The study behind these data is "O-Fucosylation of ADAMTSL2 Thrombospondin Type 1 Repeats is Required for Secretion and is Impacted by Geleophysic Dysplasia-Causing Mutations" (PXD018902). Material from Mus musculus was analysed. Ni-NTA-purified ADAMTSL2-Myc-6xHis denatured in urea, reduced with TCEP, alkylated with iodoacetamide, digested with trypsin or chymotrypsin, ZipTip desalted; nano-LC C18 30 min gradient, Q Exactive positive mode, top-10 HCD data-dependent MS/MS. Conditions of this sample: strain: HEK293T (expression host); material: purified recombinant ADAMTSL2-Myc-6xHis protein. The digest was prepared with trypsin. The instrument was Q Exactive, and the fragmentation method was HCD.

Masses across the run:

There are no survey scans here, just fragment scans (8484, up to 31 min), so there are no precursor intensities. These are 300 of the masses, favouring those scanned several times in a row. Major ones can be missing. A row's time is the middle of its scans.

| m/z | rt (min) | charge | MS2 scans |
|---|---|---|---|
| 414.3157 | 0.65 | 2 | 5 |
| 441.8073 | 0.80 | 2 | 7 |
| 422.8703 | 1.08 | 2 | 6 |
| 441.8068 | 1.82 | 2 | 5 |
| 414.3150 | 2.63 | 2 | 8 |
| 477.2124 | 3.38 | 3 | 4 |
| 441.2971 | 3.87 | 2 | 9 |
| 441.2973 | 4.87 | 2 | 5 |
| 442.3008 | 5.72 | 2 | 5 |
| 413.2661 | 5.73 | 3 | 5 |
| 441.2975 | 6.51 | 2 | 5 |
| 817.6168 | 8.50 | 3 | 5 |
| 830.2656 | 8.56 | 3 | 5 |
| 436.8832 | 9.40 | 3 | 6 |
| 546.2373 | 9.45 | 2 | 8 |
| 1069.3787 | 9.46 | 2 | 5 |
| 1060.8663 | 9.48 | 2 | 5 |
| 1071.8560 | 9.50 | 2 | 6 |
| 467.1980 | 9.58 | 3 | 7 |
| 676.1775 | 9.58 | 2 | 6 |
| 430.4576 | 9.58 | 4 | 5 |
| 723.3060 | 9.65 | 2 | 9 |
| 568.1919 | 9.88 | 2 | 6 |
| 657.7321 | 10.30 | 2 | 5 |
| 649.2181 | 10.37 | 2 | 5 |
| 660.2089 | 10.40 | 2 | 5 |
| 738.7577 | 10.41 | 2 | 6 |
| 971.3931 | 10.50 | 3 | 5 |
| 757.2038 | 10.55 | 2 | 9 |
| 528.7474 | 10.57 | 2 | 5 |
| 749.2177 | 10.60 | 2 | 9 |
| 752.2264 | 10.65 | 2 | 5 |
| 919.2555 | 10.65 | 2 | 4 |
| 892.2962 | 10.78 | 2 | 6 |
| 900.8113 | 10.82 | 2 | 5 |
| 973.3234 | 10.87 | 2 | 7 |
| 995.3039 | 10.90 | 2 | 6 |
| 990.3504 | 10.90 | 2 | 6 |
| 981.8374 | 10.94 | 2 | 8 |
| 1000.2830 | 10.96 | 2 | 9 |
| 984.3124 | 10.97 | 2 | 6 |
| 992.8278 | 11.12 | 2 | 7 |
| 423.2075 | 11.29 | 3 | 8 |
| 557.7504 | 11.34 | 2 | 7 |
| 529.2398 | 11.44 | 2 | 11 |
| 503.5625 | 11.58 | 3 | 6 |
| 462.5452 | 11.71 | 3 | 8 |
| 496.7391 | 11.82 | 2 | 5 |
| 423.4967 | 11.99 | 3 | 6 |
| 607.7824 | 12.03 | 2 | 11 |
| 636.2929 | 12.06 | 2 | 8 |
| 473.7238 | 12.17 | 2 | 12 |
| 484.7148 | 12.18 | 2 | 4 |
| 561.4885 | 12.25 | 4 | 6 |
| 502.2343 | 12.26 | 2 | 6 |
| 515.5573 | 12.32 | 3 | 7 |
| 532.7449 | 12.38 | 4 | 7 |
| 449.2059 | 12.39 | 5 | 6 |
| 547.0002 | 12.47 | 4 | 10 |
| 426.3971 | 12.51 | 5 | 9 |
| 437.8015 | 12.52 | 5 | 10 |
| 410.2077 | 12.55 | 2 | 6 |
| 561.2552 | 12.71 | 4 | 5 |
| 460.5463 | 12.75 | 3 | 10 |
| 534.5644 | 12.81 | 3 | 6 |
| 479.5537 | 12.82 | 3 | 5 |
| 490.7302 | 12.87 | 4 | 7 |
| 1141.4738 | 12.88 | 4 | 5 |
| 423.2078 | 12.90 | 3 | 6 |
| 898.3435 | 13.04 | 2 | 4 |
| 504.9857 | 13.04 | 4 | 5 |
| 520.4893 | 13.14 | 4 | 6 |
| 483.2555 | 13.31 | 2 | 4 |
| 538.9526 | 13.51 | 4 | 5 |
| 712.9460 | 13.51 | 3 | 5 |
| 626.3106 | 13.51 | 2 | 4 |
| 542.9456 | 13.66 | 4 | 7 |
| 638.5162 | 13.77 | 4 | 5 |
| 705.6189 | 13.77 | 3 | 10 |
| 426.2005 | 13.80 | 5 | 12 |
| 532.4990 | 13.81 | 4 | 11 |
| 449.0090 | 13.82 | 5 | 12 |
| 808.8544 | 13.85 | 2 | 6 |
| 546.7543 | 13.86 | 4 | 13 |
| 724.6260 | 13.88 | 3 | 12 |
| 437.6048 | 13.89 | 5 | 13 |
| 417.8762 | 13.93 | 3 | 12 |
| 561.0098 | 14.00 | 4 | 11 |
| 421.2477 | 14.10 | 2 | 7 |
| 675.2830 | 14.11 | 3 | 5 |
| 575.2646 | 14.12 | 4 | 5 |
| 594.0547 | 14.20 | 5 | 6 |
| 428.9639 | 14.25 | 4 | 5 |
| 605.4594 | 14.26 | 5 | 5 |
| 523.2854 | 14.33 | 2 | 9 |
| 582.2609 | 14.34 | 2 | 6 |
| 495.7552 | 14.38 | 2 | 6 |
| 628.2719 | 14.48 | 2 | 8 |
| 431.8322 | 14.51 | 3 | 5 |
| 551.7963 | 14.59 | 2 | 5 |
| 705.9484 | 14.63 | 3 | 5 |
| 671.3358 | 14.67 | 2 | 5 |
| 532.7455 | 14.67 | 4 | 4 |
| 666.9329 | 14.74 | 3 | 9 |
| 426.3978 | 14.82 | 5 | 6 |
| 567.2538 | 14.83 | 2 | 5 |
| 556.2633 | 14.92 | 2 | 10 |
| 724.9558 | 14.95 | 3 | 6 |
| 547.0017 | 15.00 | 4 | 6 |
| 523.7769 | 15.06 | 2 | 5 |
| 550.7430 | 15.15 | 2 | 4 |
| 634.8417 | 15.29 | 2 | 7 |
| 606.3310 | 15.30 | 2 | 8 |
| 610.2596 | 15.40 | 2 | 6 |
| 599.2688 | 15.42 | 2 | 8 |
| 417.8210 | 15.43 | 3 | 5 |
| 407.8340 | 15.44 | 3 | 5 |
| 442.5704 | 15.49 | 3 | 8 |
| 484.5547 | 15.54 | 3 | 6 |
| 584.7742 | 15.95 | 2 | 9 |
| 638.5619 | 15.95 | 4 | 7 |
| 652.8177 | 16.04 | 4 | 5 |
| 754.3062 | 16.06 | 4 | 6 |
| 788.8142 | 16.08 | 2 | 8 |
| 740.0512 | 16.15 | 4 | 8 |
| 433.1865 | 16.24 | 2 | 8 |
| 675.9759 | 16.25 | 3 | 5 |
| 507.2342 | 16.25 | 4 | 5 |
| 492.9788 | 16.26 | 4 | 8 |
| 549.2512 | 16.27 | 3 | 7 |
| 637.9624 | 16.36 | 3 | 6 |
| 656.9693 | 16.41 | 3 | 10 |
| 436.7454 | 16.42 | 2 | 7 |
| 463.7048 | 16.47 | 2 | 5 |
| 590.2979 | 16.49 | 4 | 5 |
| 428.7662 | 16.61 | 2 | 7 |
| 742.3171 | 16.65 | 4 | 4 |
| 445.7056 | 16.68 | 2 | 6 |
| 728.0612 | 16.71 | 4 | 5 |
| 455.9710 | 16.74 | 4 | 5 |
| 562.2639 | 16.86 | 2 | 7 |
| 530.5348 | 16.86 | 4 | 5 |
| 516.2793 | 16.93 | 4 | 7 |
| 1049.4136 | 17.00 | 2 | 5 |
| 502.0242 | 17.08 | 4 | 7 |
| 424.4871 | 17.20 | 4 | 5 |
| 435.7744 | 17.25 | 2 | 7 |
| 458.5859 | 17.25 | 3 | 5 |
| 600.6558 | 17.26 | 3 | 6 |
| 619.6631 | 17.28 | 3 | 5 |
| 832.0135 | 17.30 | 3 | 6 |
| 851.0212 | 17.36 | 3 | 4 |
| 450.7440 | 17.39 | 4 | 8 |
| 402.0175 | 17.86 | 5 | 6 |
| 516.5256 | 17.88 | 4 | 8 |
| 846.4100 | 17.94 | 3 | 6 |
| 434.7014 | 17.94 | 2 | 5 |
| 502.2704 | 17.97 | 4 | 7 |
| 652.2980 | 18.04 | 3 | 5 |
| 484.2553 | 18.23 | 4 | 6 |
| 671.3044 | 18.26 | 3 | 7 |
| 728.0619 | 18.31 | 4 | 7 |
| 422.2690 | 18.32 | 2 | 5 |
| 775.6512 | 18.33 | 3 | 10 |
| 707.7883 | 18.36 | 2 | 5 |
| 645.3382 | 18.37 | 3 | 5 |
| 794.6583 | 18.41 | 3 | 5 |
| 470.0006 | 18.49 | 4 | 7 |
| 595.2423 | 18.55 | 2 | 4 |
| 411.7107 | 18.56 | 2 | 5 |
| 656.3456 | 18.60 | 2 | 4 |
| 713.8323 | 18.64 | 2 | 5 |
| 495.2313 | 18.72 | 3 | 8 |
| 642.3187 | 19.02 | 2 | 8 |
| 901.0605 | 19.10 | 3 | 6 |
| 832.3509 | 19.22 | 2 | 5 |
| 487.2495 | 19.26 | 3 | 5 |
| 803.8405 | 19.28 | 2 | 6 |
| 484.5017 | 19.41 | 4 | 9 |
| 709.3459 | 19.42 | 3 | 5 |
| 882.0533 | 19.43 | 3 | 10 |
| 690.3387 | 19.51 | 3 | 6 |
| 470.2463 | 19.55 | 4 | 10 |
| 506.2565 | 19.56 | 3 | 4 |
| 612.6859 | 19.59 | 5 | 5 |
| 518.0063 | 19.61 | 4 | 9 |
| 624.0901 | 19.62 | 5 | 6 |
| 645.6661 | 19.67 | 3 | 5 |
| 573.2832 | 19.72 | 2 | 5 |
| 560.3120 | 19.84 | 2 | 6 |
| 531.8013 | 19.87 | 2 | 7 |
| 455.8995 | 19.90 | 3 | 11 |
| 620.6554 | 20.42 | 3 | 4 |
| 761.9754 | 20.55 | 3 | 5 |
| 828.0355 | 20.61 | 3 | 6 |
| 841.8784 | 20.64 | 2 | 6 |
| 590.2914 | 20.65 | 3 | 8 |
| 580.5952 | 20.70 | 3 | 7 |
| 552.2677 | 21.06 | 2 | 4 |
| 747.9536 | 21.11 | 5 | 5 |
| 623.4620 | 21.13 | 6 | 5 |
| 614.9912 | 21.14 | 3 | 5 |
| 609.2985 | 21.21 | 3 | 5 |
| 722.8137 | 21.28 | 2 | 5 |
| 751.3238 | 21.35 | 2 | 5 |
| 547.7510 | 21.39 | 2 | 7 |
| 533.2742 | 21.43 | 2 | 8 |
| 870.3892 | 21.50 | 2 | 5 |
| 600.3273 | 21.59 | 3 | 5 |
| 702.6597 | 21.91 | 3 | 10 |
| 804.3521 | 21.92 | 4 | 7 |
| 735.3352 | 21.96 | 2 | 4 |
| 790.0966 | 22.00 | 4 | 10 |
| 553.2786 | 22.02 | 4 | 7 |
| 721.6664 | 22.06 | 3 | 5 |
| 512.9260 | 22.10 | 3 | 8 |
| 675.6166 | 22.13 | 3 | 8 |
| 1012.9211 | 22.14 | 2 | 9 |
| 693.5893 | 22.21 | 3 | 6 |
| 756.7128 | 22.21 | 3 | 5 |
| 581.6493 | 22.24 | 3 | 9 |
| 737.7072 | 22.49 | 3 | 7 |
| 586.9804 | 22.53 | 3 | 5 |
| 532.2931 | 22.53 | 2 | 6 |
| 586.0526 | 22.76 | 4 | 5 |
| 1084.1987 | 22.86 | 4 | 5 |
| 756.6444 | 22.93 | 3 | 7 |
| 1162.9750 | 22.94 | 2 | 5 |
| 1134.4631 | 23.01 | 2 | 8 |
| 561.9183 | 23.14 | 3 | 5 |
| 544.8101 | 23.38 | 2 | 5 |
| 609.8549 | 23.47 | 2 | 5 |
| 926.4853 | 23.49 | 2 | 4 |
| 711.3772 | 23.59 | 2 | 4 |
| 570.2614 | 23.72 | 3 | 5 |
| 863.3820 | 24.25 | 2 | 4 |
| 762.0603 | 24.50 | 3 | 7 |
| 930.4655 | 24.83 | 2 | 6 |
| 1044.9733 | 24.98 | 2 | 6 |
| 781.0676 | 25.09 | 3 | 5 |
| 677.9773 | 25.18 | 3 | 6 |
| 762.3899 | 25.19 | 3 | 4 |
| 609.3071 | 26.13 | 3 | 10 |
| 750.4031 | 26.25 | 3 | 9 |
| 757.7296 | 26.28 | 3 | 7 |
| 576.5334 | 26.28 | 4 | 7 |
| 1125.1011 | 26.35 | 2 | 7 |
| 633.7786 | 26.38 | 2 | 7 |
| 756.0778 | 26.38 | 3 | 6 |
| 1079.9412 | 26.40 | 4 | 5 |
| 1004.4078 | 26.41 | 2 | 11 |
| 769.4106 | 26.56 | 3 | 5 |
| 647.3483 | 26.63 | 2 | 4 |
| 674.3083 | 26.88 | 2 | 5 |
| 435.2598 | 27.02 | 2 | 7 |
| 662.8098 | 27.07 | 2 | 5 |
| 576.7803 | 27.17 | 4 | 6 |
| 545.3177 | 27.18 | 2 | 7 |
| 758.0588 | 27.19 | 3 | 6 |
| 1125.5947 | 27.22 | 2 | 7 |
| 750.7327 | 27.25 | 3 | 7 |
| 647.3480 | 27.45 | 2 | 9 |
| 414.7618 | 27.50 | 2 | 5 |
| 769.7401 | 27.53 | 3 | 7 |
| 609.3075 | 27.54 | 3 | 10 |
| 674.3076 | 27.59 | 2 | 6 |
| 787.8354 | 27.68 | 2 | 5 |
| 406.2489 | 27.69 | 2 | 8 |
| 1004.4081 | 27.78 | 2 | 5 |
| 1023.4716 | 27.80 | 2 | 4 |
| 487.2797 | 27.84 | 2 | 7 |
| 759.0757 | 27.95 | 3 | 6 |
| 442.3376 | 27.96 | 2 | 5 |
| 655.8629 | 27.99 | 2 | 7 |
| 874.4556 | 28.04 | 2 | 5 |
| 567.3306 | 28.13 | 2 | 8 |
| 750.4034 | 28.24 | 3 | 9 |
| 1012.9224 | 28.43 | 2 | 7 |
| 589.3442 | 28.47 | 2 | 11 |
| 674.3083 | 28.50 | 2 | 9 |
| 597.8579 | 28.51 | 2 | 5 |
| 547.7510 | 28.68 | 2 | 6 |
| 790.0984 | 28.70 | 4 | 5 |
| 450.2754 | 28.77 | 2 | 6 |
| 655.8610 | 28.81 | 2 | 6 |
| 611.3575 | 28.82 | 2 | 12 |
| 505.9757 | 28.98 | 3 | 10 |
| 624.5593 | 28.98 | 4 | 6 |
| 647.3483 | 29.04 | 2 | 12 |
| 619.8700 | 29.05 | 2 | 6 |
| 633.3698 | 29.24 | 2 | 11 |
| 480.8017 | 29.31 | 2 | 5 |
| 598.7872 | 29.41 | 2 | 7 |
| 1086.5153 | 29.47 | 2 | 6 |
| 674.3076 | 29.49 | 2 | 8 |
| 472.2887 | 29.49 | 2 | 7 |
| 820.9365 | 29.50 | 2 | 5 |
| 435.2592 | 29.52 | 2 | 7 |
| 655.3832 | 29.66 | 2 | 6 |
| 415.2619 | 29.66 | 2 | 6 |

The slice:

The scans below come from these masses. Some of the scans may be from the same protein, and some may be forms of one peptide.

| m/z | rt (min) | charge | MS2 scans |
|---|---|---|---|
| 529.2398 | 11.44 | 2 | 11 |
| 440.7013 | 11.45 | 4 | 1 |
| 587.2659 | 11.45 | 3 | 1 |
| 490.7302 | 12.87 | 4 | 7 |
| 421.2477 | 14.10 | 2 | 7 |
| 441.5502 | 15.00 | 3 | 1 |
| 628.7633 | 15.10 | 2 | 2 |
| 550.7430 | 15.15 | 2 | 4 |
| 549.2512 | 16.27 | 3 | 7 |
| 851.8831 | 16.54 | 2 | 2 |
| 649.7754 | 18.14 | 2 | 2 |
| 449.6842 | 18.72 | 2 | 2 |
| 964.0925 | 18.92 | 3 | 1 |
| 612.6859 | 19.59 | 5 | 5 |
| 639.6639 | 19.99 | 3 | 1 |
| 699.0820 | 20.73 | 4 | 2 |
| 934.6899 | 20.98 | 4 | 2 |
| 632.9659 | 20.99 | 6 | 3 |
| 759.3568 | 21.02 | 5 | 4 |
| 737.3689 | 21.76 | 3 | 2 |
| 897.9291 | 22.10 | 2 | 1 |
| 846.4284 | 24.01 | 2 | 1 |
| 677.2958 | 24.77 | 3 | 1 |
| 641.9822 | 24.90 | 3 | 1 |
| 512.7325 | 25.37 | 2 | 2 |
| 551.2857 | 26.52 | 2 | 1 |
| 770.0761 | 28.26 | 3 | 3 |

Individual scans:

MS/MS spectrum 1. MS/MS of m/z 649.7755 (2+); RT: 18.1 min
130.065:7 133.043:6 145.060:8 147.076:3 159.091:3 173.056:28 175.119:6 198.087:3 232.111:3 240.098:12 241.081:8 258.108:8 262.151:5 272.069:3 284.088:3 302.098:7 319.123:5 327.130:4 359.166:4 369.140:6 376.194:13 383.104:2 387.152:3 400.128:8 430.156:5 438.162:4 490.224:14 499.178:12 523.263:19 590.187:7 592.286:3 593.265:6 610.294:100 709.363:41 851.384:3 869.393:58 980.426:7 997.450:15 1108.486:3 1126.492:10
First choice: (+43.01)-EEQC(+57.02)VSFNSR, probable, 90%
Source protein: ADAMTS-like protein 2 (Adamtsl2, Q7TSK7)
Fragment assignments: 133.043: C(cam) immonium, 145.060: a1, 173.056: b1, 175.119: y1, 240.098: int EQ-H2O, 258.108: int EQ, 262.151: y2, 284.088: b2-H2O, 302.098: b2, 359.166: y3-NH3, 376.194: y3, 430.156: b3, 490.224: y8-H2O(2+), 523.263: y4, 590.187: b4, 592.286: y5-H2O, 593.265: y5-NH3, 610.294: y5, 709.363: y6, 851.384: y7-H2O, 869.393: y7, 980.426: y8-NH3, 997.450: y8, 1108.486: y9-H2O, 1126.492: y9

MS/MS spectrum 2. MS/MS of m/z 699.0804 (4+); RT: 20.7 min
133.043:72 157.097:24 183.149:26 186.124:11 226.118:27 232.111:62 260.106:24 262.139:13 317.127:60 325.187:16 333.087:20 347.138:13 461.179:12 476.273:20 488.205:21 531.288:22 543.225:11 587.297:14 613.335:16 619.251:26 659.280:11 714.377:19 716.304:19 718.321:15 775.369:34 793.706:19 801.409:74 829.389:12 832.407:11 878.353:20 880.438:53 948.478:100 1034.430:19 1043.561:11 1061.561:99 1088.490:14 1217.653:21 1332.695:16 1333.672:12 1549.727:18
First choice: GVC(+57.02)VSGK(+57.02)C(+57.02)EPIGC(+57.02)DGVLFSTHTLDK, uncertain, 60%; GVC(+57.02)VSGKC(+57.02)E(+57.02)PIGC(+57.02)DGVLFSTHTLDK, outside chance, 10%
Source protein: ADAMTS-like protein 2 (Adamtsl2, Q7TSK7), if the peptide is right
Fragment assignments, assuming the first: 133.043: C(cam) immonium, 157.097: b2, 232.111: int VC(+57.02)-CO, 260.106: int VC(+57.02), 262.139: y2, 317.127: b3, 333.087: int GC(+57.02)D, 347.138: int C(+57.02)VS, 476.273: y4, 531.288: y9(2+), 543.225: int PIGC(+57.02)D, 587.297: y16(3+), 613.335: y5, 714.377: y6, 775.369: y14(2+), 801.409: y7, 880.438: y16(2+), 948.478: y8, 1034.430: b9, 1043.561: y9-H2O, 1061.561: y9, 1217.653: y11, 1549.727: y14

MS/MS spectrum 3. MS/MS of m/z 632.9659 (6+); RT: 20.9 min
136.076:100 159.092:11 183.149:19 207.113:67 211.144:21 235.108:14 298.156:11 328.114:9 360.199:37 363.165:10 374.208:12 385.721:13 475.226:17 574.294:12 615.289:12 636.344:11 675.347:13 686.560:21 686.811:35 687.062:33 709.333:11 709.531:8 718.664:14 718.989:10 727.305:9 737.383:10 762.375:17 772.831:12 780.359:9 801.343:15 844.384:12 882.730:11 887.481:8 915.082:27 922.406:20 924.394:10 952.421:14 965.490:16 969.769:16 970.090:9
First choice: AYQWKPLYPDDYVHISSKPC(+57.02)DLH(+57.02)C(+57.02)STVDGQR, uncertain, 55%; AYQWKPLYPDDYVHISSK(+57.02)PC(+57.02)DLHC(+57.02)STVDGQR, outside chance, 10%
Source protein: ADAMTS-like protein 2 (Adamtsl2, Q7TSK7), if the peptide is right
Fragment assignments, assuming the first: 136.076: Y immonium, 159.092: W immonium, 183.149: int PL-CO, 207.113: a2, 211.144: int PL, 235.108: b2, 328.114: int PDD, 360.199: y3, 363.165: b3, 374.208: int PLY, 475.226: y4, 574.294: y5, 615.289: y10(2+), 675.347: y6, 718.664: y18(3+), 727.305: int PDDYVH, 762.375: y7, 801.343: y13(2+), 844.384: y21(3+), 882.730: y22(3+), 887.481: b7, 915.082: y23(3+), 922.406: y8, 952.421: y16(2+)

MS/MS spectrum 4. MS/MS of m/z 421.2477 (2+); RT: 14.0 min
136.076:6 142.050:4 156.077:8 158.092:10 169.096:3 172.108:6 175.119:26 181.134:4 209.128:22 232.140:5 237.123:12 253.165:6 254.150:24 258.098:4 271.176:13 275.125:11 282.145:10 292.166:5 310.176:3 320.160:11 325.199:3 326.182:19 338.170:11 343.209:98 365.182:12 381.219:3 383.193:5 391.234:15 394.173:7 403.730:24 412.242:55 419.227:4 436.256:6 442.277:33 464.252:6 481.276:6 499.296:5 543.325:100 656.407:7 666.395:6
First choice: (+57.02)-QLTVPAR, probable, 85%
Source protein: ADAMTS-like protein 2 (Adamtsl2, Q7TSK7)
Fragment assignments: 158.092: a1, 169.096: int PA, 175.119: y1, 271.176: a2, 282.145: b2-NH3, 325.199: y3-H2O, 326.182: y3-NH3, 343.209: y3, 383.193: b3-NH3, 412.242: parent-H2O(2+), 442.277: y4, 481.276: b4-H2O, 543.325: y5, 656.407: y6

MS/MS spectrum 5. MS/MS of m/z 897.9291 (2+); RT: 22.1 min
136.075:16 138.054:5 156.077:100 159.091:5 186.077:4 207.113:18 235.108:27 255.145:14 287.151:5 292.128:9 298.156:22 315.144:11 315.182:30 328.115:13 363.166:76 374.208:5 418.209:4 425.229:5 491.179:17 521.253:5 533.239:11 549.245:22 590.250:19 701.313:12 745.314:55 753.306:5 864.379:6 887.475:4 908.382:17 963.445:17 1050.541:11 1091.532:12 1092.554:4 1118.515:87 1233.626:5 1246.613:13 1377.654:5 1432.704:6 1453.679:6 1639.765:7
First choice: AYQWKPLYPDDYVH, secure, 99%
Source protein: ADAMTS-like protein 2 (Adamtsl2, Q7TSK7)
Fragment assignments: 136.075: Y immonium, 156.077: y1, 159.091: W immonium, 207.113: a2, 235.108: b2, 255.145: y2, 287.151: int QW-CO, 292.128: int YQ, 315.144: int QW, 315.182: int WK, 328.115: int PDD, 363.166: b3, 374.208: int PLY, 418.209: y3, 491.179: int YPDD, 521.253: a4, 533.239: y4, 549.245: b4, 590.250: int PDDYV, 701.313: int PLYPDD, 745.314: y6, 887.475: b7, 908.382: y7, 1050.541: b8, 1118.515: y9, 1246.613: y10, 1377.654: b11, 1639.765: b13

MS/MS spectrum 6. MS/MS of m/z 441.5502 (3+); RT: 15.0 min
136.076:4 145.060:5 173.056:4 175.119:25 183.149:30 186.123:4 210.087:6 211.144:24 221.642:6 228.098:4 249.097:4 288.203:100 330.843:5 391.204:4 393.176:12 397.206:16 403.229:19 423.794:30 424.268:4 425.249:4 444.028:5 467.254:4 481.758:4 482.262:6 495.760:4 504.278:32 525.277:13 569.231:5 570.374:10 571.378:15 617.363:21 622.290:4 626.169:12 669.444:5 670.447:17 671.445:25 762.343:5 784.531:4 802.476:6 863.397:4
First choice: DGTSC(+57.02)K(+57.02)LTDLR, probable, 90%
Source protein: ADAMTS-like protein 2 (Adamtsl2, Q7TSK7)
Fragment assignments: 145.060: a2, 173.056: b2, 175.119: y1, 288.203: y2, 403.229: y3, 481.758: y7(2+), 504.278: y4, 525.277: y8(2+), 617.363: y5, 802.476: y6

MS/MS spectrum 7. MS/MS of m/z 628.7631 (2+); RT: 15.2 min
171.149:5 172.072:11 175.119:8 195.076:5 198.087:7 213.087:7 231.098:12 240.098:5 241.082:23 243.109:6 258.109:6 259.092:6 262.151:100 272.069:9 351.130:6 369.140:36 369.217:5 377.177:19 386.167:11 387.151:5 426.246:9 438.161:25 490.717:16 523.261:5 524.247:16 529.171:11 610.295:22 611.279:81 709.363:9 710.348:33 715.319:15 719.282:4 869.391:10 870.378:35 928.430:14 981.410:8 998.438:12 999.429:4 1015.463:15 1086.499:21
First choice: EEQC(+57.02)VSFN(+0.98)SR, secure, 99%
Source protein: ADAMTS-like protein 2 (Adamtsl2, Q7TSK7)
Fragment assignments: 175.119: y1, 231.098: a2, 240.098: int EQ-H2O, 241.082: b2-H2O, 258.109: int EQ, 259.092: b2, 262.151: y2, 369.140: b3-H2O, 377.177: y3, 387.151: b3, 490.717: y8-H2O(2+), 524.247: y4, 529.171: b4-H2O, 611.279: y5, 710.348: y6, 870.378: y7, 981.410: y8-NH3, 998.438: y8

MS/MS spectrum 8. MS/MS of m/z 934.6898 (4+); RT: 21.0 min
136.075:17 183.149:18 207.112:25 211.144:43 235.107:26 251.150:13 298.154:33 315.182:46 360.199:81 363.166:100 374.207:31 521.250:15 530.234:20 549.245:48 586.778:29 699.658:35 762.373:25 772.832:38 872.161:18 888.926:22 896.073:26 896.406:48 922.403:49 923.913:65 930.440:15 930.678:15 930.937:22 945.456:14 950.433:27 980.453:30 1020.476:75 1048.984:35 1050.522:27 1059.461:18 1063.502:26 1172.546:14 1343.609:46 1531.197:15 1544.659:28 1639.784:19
Against scan 5, the neutral mass is about 1940.89 Da heavier. Recurring here: that scan's b2, b3, b4 and b13.
First choice: AYQWKPLYPDDYVHISSKPC(+57.02)DLHC(+57.02)STVDGQR, secure, 99%
Source protein: ADAMTS-like protein 2 (Adamtsl2, Q7TSK7)
Fragment assignments: 136.075: Y immonium, 183.149: int PL-CO, 207.112: a2, 211.144: int PL, 235.107: b2, 251.150: int HI, 315.182: int WK, 360.199: y3, 363.166: b3, 374.207: int PLY, 521.250: a4, 530.234: y9(2+), 549.245: b4, 586.778: y10(2+), 699.658: y18(3+), 762.373: y7, 772.832: y13(2+), 888.926: b14(2+), 896.073: y23(3+), 896.406: y23(3+) iso1, 922.403: y8, 923.913: y16(2+), 930.440: parent-NH3(4+), 945.456: b15(2+), 950.433: y24(3+), 980.453: y17(2+), 1020.476: y26(3+), 1048.984: y18(2+), 1059.461: y9, 1172.546: y10, 1343.609: y23(2+), 1531.197: b25(2+), 1544.659: y13, 1639.784: b13

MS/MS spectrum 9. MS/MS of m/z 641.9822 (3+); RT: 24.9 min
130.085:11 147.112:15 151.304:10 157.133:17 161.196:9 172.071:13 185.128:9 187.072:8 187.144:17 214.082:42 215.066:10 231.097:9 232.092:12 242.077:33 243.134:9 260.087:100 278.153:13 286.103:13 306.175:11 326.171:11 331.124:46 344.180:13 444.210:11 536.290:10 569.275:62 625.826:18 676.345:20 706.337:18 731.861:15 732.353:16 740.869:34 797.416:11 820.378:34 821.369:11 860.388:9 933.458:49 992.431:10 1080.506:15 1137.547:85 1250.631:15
First choice: (+57.02)-SDALETLGFLNHYQMK, favoured, 70%
Source protein: Heterogeneous nuclear ribonucleoprotein L (Hnrnpl, Q8R081), if the peptide is right
Fragment assignments: 130.085: y1-NH3, 147.112: y1, 157.133: int AL-CO, 185.128: int AL, 187.072: int DA, 231.097: int ET, 232.092: a2, 242.077: b2-H2O, 243.134: int LE, 260.087: b2, 278.153: y2, 326.171: int LET-H2O, 331.124: b3, 344.180: int LET, 444.210: b4, 569.275: y4, 625.826: y10(2+), 676.345: y11(2+), 706.337: y5, 731.861: y12-H2O(2+), 732.353: y12-NH3(2+), 740.869: y12(2+), 797.416: y13(2+), 820.378: y6, 933.458: y7, 1137.547: y9, 1250.631: y10

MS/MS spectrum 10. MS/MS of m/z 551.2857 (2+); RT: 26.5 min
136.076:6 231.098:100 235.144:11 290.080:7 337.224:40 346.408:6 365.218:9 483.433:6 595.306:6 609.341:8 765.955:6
First choice: unknown

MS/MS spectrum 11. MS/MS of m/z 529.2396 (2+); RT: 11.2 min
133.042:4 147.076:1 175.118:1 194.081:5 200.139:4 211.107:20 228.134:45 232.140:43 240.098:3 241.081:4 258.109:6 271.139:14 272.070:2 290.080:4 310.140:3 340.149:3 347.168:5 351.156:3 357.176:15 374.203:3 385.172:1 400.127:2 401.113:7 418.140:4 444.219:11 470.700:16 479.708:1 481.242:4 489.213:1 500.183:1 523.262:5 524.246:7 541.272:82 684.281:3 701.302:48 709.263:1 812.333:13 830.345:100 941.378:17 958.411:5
First choice: VQEC(+57.02)PPDGR, secure, 99%
Source protein: ADAMTS-like protein 2 (Adamtsl2, Q7TSK7)
Fragment assignments: 133.042: C(cam) immonium, 175.118: y1, 200.139: a2, 211.107: b2-NH3, 228.134: b2, 232.140: y2, 240.098: int QE-H2O, 258.109: int QE, 271.139: y5(2+), 272.070: int EC(+57.02)-H2O, 290.080: int EC(+57.02), 310.140: int PPD, 340.149: b3-NH3, 347.168: y3, 351.156: y6(2+), 357.176: b3, 400.127: int QEC(+57.02)-H2O, 418.140: int QEC(+57.02), 444.219: y4, 470.700: y8-H2O(2+), 479.708: y8(2+), 500.183: b4-NH3, 523.262: y5-H2O, 524.246: y5-NH3, 541.272: y5, 684.281: y6-NH3, 701.302: y6, 812.333: y7-H2O, 830.345: y7, 941.378: y8-NH3, 958.411: y8

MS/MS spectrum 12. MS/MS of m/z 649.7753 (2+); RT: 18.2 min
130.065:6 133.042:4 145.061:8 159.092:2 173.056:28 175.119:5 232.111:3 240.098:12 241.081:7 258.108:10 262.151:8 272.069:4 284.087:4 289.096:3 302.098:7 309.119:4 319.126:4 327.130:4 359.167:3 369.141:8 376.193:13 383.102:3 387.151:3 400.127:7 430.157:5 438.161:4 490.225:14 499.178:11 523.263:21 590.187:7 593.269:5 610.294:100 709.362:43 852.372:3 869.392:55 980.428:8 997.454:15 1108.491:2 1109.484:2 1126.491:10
Same precursor as scan 1 and at about the same time. The peaks in common include that scan's y2, y3, y4, y5, y6, y7, y8 and y9.
First choice: (+43.01)-EEQC(+57.02)VSFNSR, probable, 90%
Source protein: ADAMTS-like protein 2 (Adamtsl2, Q7TSK7)
Fragment assignments: 133.042: C(cam) immonium, 145.061: a1, 173.056: b1, 175.119: y1, 240.098: int EQ-H2O, 258.108: int EQ, 262.151: y2, 284.087: b2-H2O, 289.096: int QC(+57.02), 302.098: b2, 359.167: y3-NH3, 376.193: y3, 430.157: b3, 490.225: y8-H2O(2+), 523.263: y4, 590.187: b4, 593.269: y5-NH3, 610.294: y5, 709.362: y6, 852.372: y7-NH3, 869.392: y7, 980.428: y8-NH3, 997.454: y8, 1108.491: y9-H2O, 1126.491: y9

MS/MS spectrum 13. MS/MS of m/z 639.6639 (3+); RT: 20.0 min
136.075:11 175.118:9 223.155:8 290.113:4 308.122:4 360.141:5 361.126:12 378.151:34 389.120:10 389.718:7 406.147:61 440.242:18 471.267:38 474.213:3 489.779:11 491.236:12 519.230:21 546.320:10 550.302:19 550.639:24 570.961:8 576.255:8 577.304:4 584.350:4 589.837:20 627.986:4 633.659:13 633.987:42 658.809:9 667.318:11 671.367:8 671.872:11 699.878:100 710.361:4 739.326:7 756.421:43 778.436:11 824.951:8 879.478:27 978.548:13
First choice: no reliable match

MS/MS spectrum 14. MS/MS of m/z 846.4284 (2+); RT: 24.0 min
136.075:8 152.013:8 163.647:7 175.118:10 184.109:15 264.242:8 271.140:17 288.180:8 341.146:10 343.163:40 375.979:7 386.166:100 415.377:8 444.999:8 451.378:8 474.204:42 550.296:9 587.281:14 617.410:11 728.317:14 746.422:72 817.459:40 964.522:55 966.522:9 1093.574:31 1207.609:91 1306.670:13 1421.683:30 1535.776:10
First choice: (+57.02)-VNDVNEFAPVFVER, probable, 85%
Source protein: Calsyntenin-3 (Clstn3, Q99JH7)
Fragment assignments: 175.118: y1, 271.140: b2, 343.163: int VNE, 386.166: b3, 550.296: y4, 728.317: b6, 746.422: y6, 817.459: y7, 964.522: y8, 1093.574: y9, 1207.609: y10, 1306.670: y11, 1421.683: y12, 1535.776: y13

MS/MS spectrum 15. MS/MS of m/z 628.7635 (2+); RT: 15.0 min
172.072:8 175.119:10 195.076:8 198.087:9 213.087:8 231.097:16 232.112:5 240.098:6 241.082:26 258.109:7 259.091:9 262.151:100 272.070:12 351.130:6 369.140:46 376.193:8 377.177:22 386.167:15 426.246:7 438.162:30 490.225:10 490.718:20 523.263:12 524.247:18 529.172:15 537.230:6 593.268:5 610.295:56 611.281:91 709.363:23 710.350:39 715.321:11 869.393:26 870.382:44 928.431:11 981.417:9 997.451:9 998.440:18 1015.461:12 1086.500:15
Same precursor as scan 7 and at about the same time. Shared peaks include that scan's y1, y2, y3, y4, y5, y6, y7 and y8.
First choice: EEQC(+57.02)VSFN(+0.98)SR, secure, 99%
Source protein: ADAMTS-like protein 2 (Adamtsl2, Q7TSK7)
Fragment assignments: 175.119: y1, 231.097: a2, 240.098: int EQ-H2O, 241.082: b2-H2O, 258.109: int EQ, 259.091: b2, 262.151: y2, 369.140: b3-H2O, 377.177: y3, 490.718: y8-H2O(2+), 524.247: y4, 529.172: b4-H2O, 593.268: y5-H2O, 611.281: y5, 710.350: y6, 870.382: y7, 981.417: y8-NH3, 998.440: y8

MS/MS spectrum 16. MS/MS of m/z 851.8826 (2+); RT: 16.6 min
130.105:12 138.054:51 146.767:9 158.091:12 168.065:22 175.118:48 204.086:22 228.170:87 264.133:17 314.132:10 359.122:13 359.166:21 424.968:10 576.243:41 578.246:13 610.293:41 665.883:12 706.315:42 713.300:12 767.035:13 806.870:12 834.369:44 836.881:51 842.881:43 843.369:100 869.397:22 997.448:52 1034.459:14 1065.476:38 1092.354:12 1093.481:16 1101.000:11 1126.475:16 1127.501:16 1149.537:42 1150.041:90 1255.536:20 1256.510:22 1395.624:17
Compared with scan 1, this peptide measures about 404.21 Da heavier. The peaks in common include that scan's y1, y5, y7, y8 and y9. Moved by the same mass: scan 1's b2 to 706.315 (b5 here), b3 to 834.369 (b6 here).
First choice: (+57.02)-SFREEQC(+57.02)VSFNSR, favoured, 70%
Source protein: ADAMTS-like protein 2 (Adamtsl2, Q7TSK7), if the peptide is right
Fragment assignments: 158.091: y1-NH3, 175.118: y1, 264.133: a2, 359.166: y3-NH3, 610.293: y5, 706.315: b5, 834.369: b6, 842.881: parent-H2O(2+), 843.369: parent-NH3(2+), 869.397: y7, 997.448: y8, 1065.476: a8, 1093.481: b8, 1126.475: y9, 1255.536: y10

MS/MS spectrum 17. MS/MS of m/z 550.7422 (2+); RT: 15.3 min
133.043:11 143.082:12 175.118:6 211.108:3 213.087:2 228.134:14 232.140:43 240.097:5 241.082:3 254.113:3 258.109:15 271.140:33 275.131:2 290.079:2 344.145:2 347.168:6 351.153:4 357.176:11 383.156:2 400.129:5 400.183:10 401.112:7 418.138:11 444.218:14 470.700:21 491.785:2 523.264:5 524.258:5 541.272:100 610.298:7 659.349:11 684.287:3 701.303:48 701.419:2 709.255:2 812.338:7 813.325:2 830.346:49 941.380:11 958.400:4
Relative to scan 11, this peptide measures about 43.01 Da heavier. Recurring here: scan 11's y2, y3, y4, y5, y6, y6(2+), y7 and y8. Shifted by that mass: that scan's b2 to 271.140, b3 to 400.183.
First choice: (+43.01)-VQEC(+57.02)PPDGR, probable, 85%
Source protein: ADAMTS-like protein 2 (Adamtsl2, Q7TSK7)
Fragment assignments: 133.043: C(cam) immonium, 143.082: b1, 175.118: y1, 213.087: int PD, 232.140: y2, 240.097: int QE-H2O, 254.113: b2-NH3, 258.109: int QE, 271.140: b2, 290.079: int EC(+57.02), 347.168: y3, 351.153: y6(2+), 383.156: b3-NH3, 400.129: int QEC(+57.02)-H2O, 400.183: b3, 418.138: int QEC(+57.02), 444.218: y4, 470.700: y8-H2O(2+), 523.264: y5-H2O, 541.272: y5, 701.303: y6, 812.338: y7-H2O, 813.325: y7-NH3, 830.346: y7, 941.380: y8-NH3, 958.400: y8

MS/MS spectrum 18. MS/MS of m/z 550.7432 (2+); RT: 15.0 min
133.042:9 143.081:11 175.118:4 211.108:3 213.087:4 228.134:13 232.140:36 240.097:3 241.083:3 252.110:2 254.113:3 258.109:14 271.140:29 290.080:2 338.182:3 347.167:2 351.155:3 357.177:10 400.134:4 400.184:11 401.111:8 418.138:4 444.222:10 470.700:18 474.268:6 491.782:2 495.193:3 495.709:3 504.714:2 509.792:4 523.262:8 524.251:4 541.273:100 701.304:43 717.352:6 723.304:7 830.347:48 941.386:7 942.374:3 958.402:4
The same precursor as scan 17 and at about the same time. The peaks in common include that scan's y2, y3, y4, y5, y6, y6(2+), y7 and y8.
First choice: (+43.01)-VQEC(+57.02)PPDGR, probable, 90%
Source protein: ADAMTS-like protein 2 (Adamtsl2, Q7TSK7)
Fragment assignments: 133.042: C(cam) immonium, 143.081: b1, 175.118: y1, 213.087: int PD, 232.140: y2, 240.097: int QE-H2O, 254.113: b2-NH3, 258.109: int QE, 271.140: b2, 290.080: int EC(+57.02), 347.167: y3, 351.155: y6(2+), 400.184: b3, 418.138: int QEC(+57.02), 444.222: y4, 470.700: y8-H2O(2+), 523.262: y5-H2O, 524.251: y5-NH3, 541.273: y5, 701.304: y6, 830.347: y7, 941.386: y8-NH3, 958.402: y8

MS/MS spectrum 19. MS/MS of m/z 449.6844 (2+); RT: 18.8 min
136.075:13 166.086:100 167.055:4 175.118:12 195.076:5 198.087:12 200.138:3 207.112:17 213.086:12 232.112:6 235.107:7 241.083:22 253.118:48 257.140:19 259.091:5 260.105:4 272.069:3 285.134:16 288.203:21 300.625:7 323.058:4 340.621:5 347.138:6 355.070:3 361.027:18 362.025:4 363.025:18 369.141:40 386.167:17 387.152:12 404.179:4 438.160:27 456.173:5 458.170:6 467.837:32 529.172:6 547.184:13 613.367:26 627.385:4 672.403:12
Against scan 7, the neutral mass is about 358.16 Da lighter. Recurring here: that scan's b2 and b3. Shifted by that mass: scan 7's y4 to 166.086 (y1 here), y5 to 253.118 (y2 here).
First choice: EEQC(+57.02)VSF, secure, 98%
Source protein: ADAMTS-like protein 2 (Adamtsl2, Q7TSK7)
Fragment assignments: 166.086: y1, 232.112: int C(+57.02)V-CO, 235.107: y2-H2O, 241.083: b2-H2O, 253.118: y2, 259.091: b2, 260.105: int C(+57.02)V, 347.138: int C(+57.02)VS, 369.141: b3-H2O, 387.152: b3, 529.172: b4-H2O, 547.184: b4

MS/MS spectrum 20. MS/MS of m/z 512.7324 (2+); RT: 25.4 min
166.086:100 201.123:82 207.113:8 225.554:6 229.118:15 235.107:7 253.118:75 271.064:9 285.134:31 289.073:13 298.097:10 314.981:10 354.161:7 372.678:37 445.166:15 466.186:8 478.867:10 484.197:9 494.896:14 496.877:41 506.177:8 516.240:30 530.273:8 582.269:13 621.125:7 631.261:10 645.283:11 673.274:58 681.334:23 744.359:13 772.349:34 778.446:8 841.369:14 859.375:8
First choice: DLFHC(+57.02)VSF, probable, 95%
Source protein: Alpha-2-macroglobulin (A2M, Q7SIH1, Bos taurus), a common contaminant
Fragment assignments: 166.086: y1, 201.123: a2, 229.118: b2, 235.107: y2-H2O, 253.118: y2, 285.134: int FH, 298.097: int HC(+57.02), 445.166: int FHC(+57.02), 484.197: int HC(+57.02)VS, 631.261: y5-H2O, 645.283: a5, 673.274: b5, 772.349: b6, 841.369: b7-H2O, 859.375: b7

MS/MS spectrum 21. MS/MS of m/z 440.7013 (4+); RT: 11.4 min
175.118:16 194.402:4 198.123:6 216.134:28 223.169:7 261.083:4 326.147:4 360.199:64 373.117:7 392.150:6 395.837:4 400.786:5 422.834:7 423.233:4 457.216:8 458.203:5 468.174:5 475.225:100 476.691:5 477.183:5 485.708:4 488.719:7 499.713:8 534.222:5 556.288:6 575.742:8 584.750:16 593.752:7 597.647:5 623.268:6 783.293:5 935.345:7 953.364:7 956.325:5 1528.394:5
First choice: SKPC(+57.02)DLHC(+57.02)STVDGQR, probable, 90%
Source protein: ADAMTS-like protein 2 (Adamtsl2, Q7TSK7)
Fragment assignments: 175.118: y1, 198.123: b2-H2O, 216.134: b2, 360.199: y3, 373.117: int PC(+57.02)D, 457.216: y4-H2O, 458.203: y4-NH3, 475.225: y4, 499.713: b8(2+), 534.222: b9-H2O(2+), 556.288: y5-H2O, 584.750: b10-H2O(2+), 593.752: b10(2+), 783.293: int PC(+57.02)DLHC(+57.02)

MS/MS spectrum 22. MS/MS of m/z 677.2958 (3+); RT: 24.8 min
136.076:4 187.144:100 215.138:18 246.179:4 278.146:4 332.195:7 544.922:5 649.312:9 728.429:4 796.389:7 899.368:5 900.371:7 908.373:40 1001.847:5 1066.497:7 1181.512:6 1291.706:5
First choice: none found

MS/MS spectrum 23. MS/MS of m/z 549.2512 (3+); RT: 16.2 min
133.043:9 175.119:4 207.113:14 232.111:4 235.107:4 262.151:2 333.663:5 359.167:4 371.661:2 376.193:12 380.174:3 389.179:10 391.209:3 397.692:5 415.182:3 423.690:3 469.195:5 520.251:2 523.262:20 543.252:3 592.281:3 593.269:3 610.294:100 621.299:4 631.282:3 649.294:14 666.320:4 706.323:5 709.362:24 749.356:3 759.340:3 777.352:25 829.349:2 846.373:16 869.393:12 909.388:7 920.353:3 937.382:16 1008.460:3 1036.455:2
Compared with scan 1, the neutral mass is about 347.20 Da heavier. Recurring here: scan 1's y1, y2, y3, y4, y5, y6 and y7. Shifted by that mass: scan 1's b1 to 520.251 (b4 here), b2 to 649.294 (b5 here), b3 to 777.352 (b6 here), b4 to 937.382 (b7 here).
First choice: SFREEQC(+57.02)VSFNSR, secure, 99%
Source protein: ADAMTS-like protein 2 (Adamtsl2, Q7TSK7)
Fragment assignments: 133.043: C(cam) immonium, 175.119: y1, 207.113: a2, 235.107: b2, 262.151: y2, 359.167: y3-NH3, 376.193: y3, 380.174: b6-H2O(2+), 389.179: b6(2+), 391.209: b3, 469.195: b7(2+), 520.251: b4, 523.262: y4, 543.252: parent-H2O(3+), 592.281: y5-H2O, 593.269: y5-NH3, 610.294: y5, 621.299: a5, 631.282: b5-H2O, 649.294: b5, 706.323: y11(2+), 709.362: y6, 749.356: a6, 759.340: b6-H2O, 777.352: b6, 869.393: y7, 909.388: a7, 920.353: b7-NH3, 937.382: b7, 1008.460: a8, 1036.455: b8

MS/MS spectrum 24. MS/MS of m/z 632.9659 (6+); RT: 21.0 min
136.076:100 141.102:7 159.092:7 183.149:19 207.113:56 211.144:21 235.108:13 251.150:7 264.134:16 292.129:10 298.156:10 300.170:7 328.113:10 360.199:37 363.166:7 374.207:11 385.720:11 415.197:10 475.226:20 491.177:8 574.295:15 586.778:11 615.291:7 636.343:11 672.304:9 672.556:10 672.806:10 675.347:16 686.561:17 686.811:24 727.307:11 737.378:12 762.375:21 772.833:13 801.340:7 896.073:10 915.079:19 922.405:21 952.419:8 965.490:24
First choice: AYQWKPLYPDDYVHISSK(+57.02)PC(+57.02)DLHC(+57.02)STVDGQR, outside chance, 20%; AYQWKPLYPDDYVHISSKPC(+57.02)DLH(+57.02)C(+57.02)STVDGQR, outside chance, 10%
Source protein: ADAMTS-like protein 2 (Adamtsl2, Q7TSK7), if the peptide is right
Fragment assignments, assuming the first: 136.076: Y immonium, 159.092: W immonium, 183.149: int PL-CO, 207.113: a2, 211.144: int PL, 235.108: b2, 251.150: int HI, 264.134: int YQ-CO, 292.129: int YQ, 328.113: int PDD, 360.199: y3, 363.166: b3, 374.207: int PLY, 475.226: y4, 491.177: int YPDD, 574.295: y5, 586.778: y10(2+), 675.347: y6, 727.307: int PDDYVH, 762.375: y7, 772.833: y13(2+), 915.079: y23(3+), 922.405: y8, 952.419: y16(2+)

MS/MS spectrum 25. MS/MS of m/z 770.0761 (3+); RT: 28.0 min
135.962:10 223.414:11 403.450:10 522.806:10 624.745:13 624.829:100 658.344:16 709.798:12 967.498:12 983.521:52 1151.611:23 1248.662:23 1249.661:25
First choice: not identified

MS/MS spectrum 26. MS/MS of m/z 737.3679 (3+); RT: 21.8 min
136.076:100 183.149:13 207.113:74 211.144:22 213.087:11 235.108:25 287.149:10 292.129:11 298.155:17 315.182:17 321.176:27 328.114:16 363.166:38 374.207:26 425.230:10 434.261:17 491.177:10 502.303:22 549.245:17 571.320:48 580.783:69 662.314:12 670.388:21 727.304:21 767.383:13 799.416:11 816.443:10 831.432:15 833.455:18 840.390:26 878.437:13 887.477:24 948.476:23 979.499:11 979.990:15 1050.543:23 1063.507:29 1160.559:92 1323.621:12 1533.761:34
Against scan 5, the neutral mass is about 415.24 Da heavier. Shared peaks include scan 5's b2, b3, b4, b7 and b8. Shifted by that mass: scan 5's y1 to 571.320 (y5 here), y2 to 670.388 (y6 here), y3 to 833.455 (y7 here), y4 to 948.476 (y8 here), y6 to 1160.559 (y10 here).
First choice: AYQWKPLYPDDYVHISSK, secure, 99%
Source protein: ADAMTS-like protein 2 (Adamtsl2, Q7TSK7)
Fragment assignments: 136.076: Y immonium, 183.149: int PL-CO, 207.113: a2, 211.144: int PL, 213.087: int PD, 235.108: b2, 292.129: int YQ, 315.182: int WK, 321.176: y3, 328.114: int PDD, 363.166: b3, 374.207: int PLY, 434.261: y4, 491.177: int YPDD, 502.303: int KPLY, 549.245: b4, 571.320: y5, 580.783: y10(2+), 662.314: y11(2+), 670.388: y6, 727.304: int PDDYVH, 767.383: y13(2+), 831.432: y14(2+), 833.455: y7, 887.477: b7, 948.476: y8, 979.499: y16-H2O(2+), 1050.543: b8, 1063.507: y9, 1160.559: y10, 1323.621: y11, 1533.761: y13

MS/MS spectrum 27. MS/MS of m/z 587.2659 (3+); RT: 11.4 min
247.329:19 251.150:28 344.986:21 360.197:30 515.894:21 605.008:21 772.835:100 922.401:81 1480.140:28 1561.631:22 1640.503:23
Relative to scan 8, this peptide measures about 1975.95 Da lighter. The peaks in common include that scan's y3, y8 and y13(2+).
First choice: SKPC(+57.02)DLHC(+57.02)STVDGQR, uncertain, 60%
Source protein: ADAMTS-like protein 2 (Adamtsl2, Q7TSK7), if the peptide is right
Fragment assignments: 251.150: int LH, 360.197: y3, 772.835: y13(2+), 922.401: y8

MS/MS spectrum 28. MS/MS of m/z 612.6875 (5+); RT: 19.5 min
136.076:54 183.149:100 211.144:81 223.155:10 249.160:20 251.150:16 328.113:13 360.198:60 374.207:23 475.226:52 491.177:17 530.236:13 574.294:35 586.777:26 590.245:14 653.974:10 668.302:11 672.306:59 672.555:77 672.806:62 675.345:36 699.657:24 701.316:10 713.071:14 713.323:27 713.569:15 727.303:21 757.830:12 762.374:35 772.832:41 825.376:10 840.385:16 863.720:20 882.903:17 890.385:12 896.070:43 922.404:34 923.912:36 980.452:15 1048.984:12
Compared with scan 8, the neutral mass is about 676.33 Da lighter. The peaks in common include scan 8's y9(2+), y10(2+), y13(2+), y16(2+), y17(2+), y18(2+), y18(3+) and y23(3+).
First choice: PLYPDDYVHISSKPC(+57.02)DLHC(+57.02)STVDGQR, secure, 99%
Source protein: ADAMTS-like protein 2 (Adamtsl2, Q7TSK7)
Fragment assignments: 136.076: Y immonium, 183.149: a2, 211.144: b2, 223.155: int HI-CO, 251.150: int HI, 328.113: int PDD, 360.198: y3, 374.207: b3, 475.226: y4, 491.177: int YPDD, 530.236: y9(2+), 574.294: y5, 586.777: y10(2+), 590.245: int PDDYV, 653.974: y17(3+), 675.345: y6, 699.657: y18(3+), 701.316: b6, 727.303: int PDDYVH, 762.374: y7, 772.832: y13(2+), 825.376: y21(3+), 863.720: y22(3+), 896.070: y23(3+), 922.404: y8, 923.912: y16(2+), 980.452: y17(2+), 1048.984: y18(2+)

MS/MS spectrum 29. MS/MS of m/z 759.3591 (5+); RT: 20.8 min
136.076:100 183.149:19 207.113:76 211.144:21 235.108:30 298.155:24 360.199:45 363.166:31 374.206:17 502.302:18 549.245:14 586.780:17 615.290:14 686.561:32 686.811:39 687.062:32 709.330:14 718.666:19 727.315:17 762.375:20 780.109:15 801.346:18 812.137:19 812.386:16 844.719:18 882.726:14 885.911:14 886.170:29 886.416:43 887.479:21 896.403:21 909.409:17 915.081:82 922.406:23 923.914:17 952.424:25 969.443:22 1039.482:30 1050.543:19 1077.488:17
First choice: AYQWKPLYPDDYVHISSKPC(+57.02)DLH(+57.02)C(+57.02)STVDGQR, outside chance, 30%; AYQWKPLYPDDYVHISSKPC(+57.02)D(+57.02)LHC(+57.02)STVDGQR, outside chance, 10%
Source protein: ADAMTS-like protein 2 (Adamtsl2, Q7TSK7), if the peptide is right
Fragment assignments, assuming the first: 136.076: Y immonium, 183.149: int PL-CO, 207.113: a2, 211.144: int PL, 235.108: b2, 360.199: y3, 363.166: b3, 374.206: int PLY, 502.302: int KPLY, 549.245: b4, 615.290: y10(2+), 718.666: y18(3+), 762.375: y7, 801.346: y13(2+), 882.726: y22(3+), 887.479: b7, 915.081: y23(3+), 922.406: y8, 952.424: y16(2+), 969.443: y24(3+), 1039.482: y26(3+), 1050.543: b8, 1077.488: y18(2+)

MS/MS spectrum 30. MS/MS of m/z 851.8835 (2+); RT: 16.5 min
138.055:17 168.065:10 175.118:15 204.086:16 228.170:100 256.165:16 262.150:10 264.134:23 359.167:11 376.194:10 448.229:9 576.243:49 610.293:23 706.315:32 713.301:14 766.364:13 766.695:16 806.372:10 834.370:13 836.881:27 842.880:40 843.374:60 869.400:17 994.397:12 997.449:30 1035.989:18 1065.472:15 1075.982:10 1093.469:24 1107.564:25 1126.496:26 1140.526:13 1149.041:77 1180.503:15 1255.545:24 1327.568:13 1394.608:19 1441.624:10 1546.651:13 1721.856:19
Relative to scan 23, this peptide measures about 57.02 Da heavier. The peaks in common include that scan's y1, y2, y3, y5 and y7. Moved by the same mass: scan 23's b3 to 448.229, b5 to 706.315, b6 to 834.370, b7 to 994.397, b8 to 1093.469.
First choice: (+57.02)-SFREEQC(+57.02)VSFNSR, favoured, 65%
Source protein: ADAMTS-like protein 2 (Adamtsl2, Q7TSK7), if the peptide is right
Fragment assignments: 175.118: y1, 262.150: y2, 264.134: a2, 359.167: y3-NH3, 376.194: y3, 448.229: b3, 610.293: y5, 706.315: b5, 806.372: a6, 834.370: b6, 842.880: parent-H2O(2+), 843.374: parent-NH3(2+), 869.400: y7, 994.397: b7, 997.449: y8, 1065.472: a8, 1093.469: b8, 1126.496: y9, 1180.503: b9, 1255.545: y10, 1327.568: b10, 1394.608: y11-NH3, 1441.624: b11

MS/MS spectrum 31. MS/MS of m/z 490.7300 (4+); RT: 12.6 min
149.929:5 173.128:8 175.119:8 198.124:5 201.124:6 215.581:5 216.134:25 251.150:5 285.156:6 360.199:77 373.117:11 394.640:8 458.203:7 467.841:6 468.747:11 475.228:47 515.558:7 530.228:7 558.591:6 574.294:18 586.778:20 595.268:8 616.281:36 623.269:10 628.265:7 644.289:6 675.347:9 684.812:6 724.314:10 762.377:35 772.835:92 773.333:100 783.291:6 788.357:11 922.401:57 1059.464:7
Compared with scan 21, this peptide measures about 200.11 Da heavier. The peaks in common include scan 21's y1, y3 and y4.
First choice: ISSKPC(+57.02)DLHC(+57.02)STVDGQR, secure, 99%
Source protein: ADAMTS-like protein 2 (Adamtsl2, Q7TSK7)
Fragment assignments: 173.128: a2, 175.119: y1, 198.124: int SK-H2O, 201.124: b2, 216.134: int SK, 251.150: int LH, 360.199: y3, 373.117: int PC(+57.02)D, 458.203: y4-NH3, 475.228: y4, 515.558: y13(3+), 530.228: y9(2+), 574.294: y5, 586.778: y10(2+), 616.281: y16(3+), 644.289: y11(2+), 675.347: y6, 684.812: b12-H2O(2+), 724.314: y12(2+), 762.377: y7, 772.835: y13(2+), 773.333: y13(2+) iso1, 783.291: int PC(+57.02)DLHC(+57.02), 788.357: b7, 922.401: y8, 1059.464: y9

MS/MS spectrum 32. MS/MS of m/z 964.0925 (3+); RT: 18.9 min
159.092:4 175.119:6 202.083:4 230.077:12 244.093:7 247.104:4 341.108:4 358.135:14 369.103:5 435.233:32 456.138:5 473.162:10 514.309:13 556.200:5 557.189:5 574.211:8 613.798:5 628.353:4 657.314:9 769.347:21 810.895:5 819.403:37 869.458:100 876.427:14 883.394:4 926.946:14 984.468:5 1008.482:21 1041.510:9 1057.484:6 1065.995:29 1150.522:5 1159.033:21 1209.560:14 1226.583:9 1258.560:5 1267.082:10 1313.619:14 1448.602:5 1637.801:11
First choice: NDQDTWDYTNPNLSGQGDPGSNPNKR, secure, 99%
Source protein: Heterogeneous nuclear ribonucleoprotein L (Hnrnpl, Q8R081)
Fragment assignments: 159.092: W immonium, 175.119: y1, 202.083: a2, 230.077: b2, 244.093: int DQ, 341.108: b3-NH3, 358.135: b3, 435.233: y8(2+), 456.138: b4-NH3, 473.162: b4, 514.309: y4, 556.200: b5-H2O, 557.189: b5-NH3, 574.211: b5, 613.798: y12(2+), 628.353: y5, 657.314: y13(2+), 810.895: y16-NH3(2+), 819.403: y16(2+), 869.458: y8, 876.427: y17(2+), 926.946: y18(2+), 1008.482: y19(2+), 1041.510: y10, 1057.484: y20-NH3(2+), 1065.995: y20(2+), 1150.522: y21-NH3(2+), 1159.033: y21(2+), 1209.560: y22(2+), 1226.583: y12, 1258.560: y23-NH3(2+), 1267.082: y23(2+), 1313.619: y13, 1637.801: y16

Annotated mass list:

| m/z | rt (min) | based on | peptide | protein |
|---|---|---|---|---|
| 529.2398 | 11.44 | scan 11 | VQEC(+57.02)PPDGR | Adamtsl2 |
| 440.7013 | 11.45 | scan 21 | SKPC(+57.02)DLHC(+57.02)STVDGQR | Adamtsl2 |
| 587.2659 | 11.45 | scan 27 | SKPC(+57.02)DLHC(+57.02)STVDGQR (uncertain) | Adamtsl2, if the peptide is right |
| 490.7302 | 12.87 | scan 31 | ISSKPC(+57.02)DLHC(+57.02)STVDGQR | Adamtsl2 |
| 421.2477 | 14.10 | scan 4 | (+57.02)-QLTVPAR | Adamtsl2 |
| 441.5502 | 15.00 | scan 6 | DGTSC(+57.02)K(+57.02)LTDLR | Adamtsl2 |
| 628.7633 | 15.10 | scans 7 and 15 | EEQC(+57.02)VSFN(+0.98)SR | Adamtsl2 |
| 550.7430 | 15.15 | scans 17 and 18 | (+43.01)-VQEC(+57.02)PPDGR | Adamtsl2 |
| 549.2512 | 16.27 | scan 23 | SFREEQC(+57.02)VSFNSR | Adamtsl2 |
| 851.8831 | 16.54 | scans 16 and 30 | (+57.02)-SFREEQC(+57.02)VSFNSR (uncertain) | Adamtsl2, if the peptide is right |
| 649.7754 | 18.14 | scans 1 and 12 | (+43.01)-EEQC(+57.02)VSFNSR | Adamtsl2 |
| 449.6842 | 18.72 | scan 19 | EEQC(+57.02)VSF | Adamtsl2 |
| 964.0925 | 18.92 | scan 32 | NDQDTWDYTNPNLSGQGDPGSNPNKR | Hnrnpl |
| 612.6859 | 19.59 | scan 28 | PLYPDDYVHISSKPC(+57.02)DLHC(+57.02)STVDGQR | Adamtsl2 |
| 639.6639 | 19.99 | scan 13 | unassigned | - |
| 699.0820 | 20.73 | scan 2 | GVC(+57.02)VSGK(+57.02)C(+57.02)EPIGC(+57.02)DGVLFSTHTLDK (uncertain) | Adamtsl2, if the peptide is right |
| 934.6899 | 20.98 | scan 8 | AYQWKPLYPDDYVHISSKPC(+57.02)DLHC(+57.02)STVDGQR | Adamtsl2 |
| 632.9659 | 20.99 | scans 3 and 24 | AYQWKPLYPDDYVHISSKPC(+57.02)DLH(+57.02)C(+57.02)STVDGQR (uncertain) | Adamtsl2, if the peptide is right |
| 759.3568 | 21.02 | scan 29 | AYQWKPLYPDDYVHISSKPC(+57.02)DLH(+57.02)C(+57.02)STVDGQR (only a guess) | Adamtsl2, if the peptide is right |
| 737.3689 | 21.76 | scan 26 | AYQWKPLYPDDYVHISSK | Adamtsl2 |
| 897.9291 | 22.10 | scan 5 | AYQWKPLYPDDYVH | Adamtsl2 |
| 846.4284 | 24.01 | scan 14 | (+57.02)-VNDVNEFAPVFVER | Clstn3 |
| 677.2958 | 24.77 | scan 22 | unassigned | - |
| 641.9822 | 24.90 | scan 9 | (+57.02)-SDALETLGFLNHYQMK (uncertain) | Hnrnpl, if the peptide is right |
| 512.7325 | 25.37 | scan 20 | DLFHC(+57.02)VSF | A2M of Bos taurus, a contaminant |
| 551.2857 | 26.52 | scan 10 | unassigned | - |
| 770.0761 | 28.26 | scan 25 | unassigned | - |

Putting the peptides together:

- Scans 1, 4, 5, 6, 7, 8, 11, 12, 15, 17, 18, 19, 21, 23, 26, 28 and 31: 12 peptides of ADAMTS-like protein 2 (Adamtsl2, Q7TSK7). These scans cover residues 102-123 and 129-177 of its 957 residues. Scans 2, 3, 16, 24, 27, 29 and 30 may belong here too.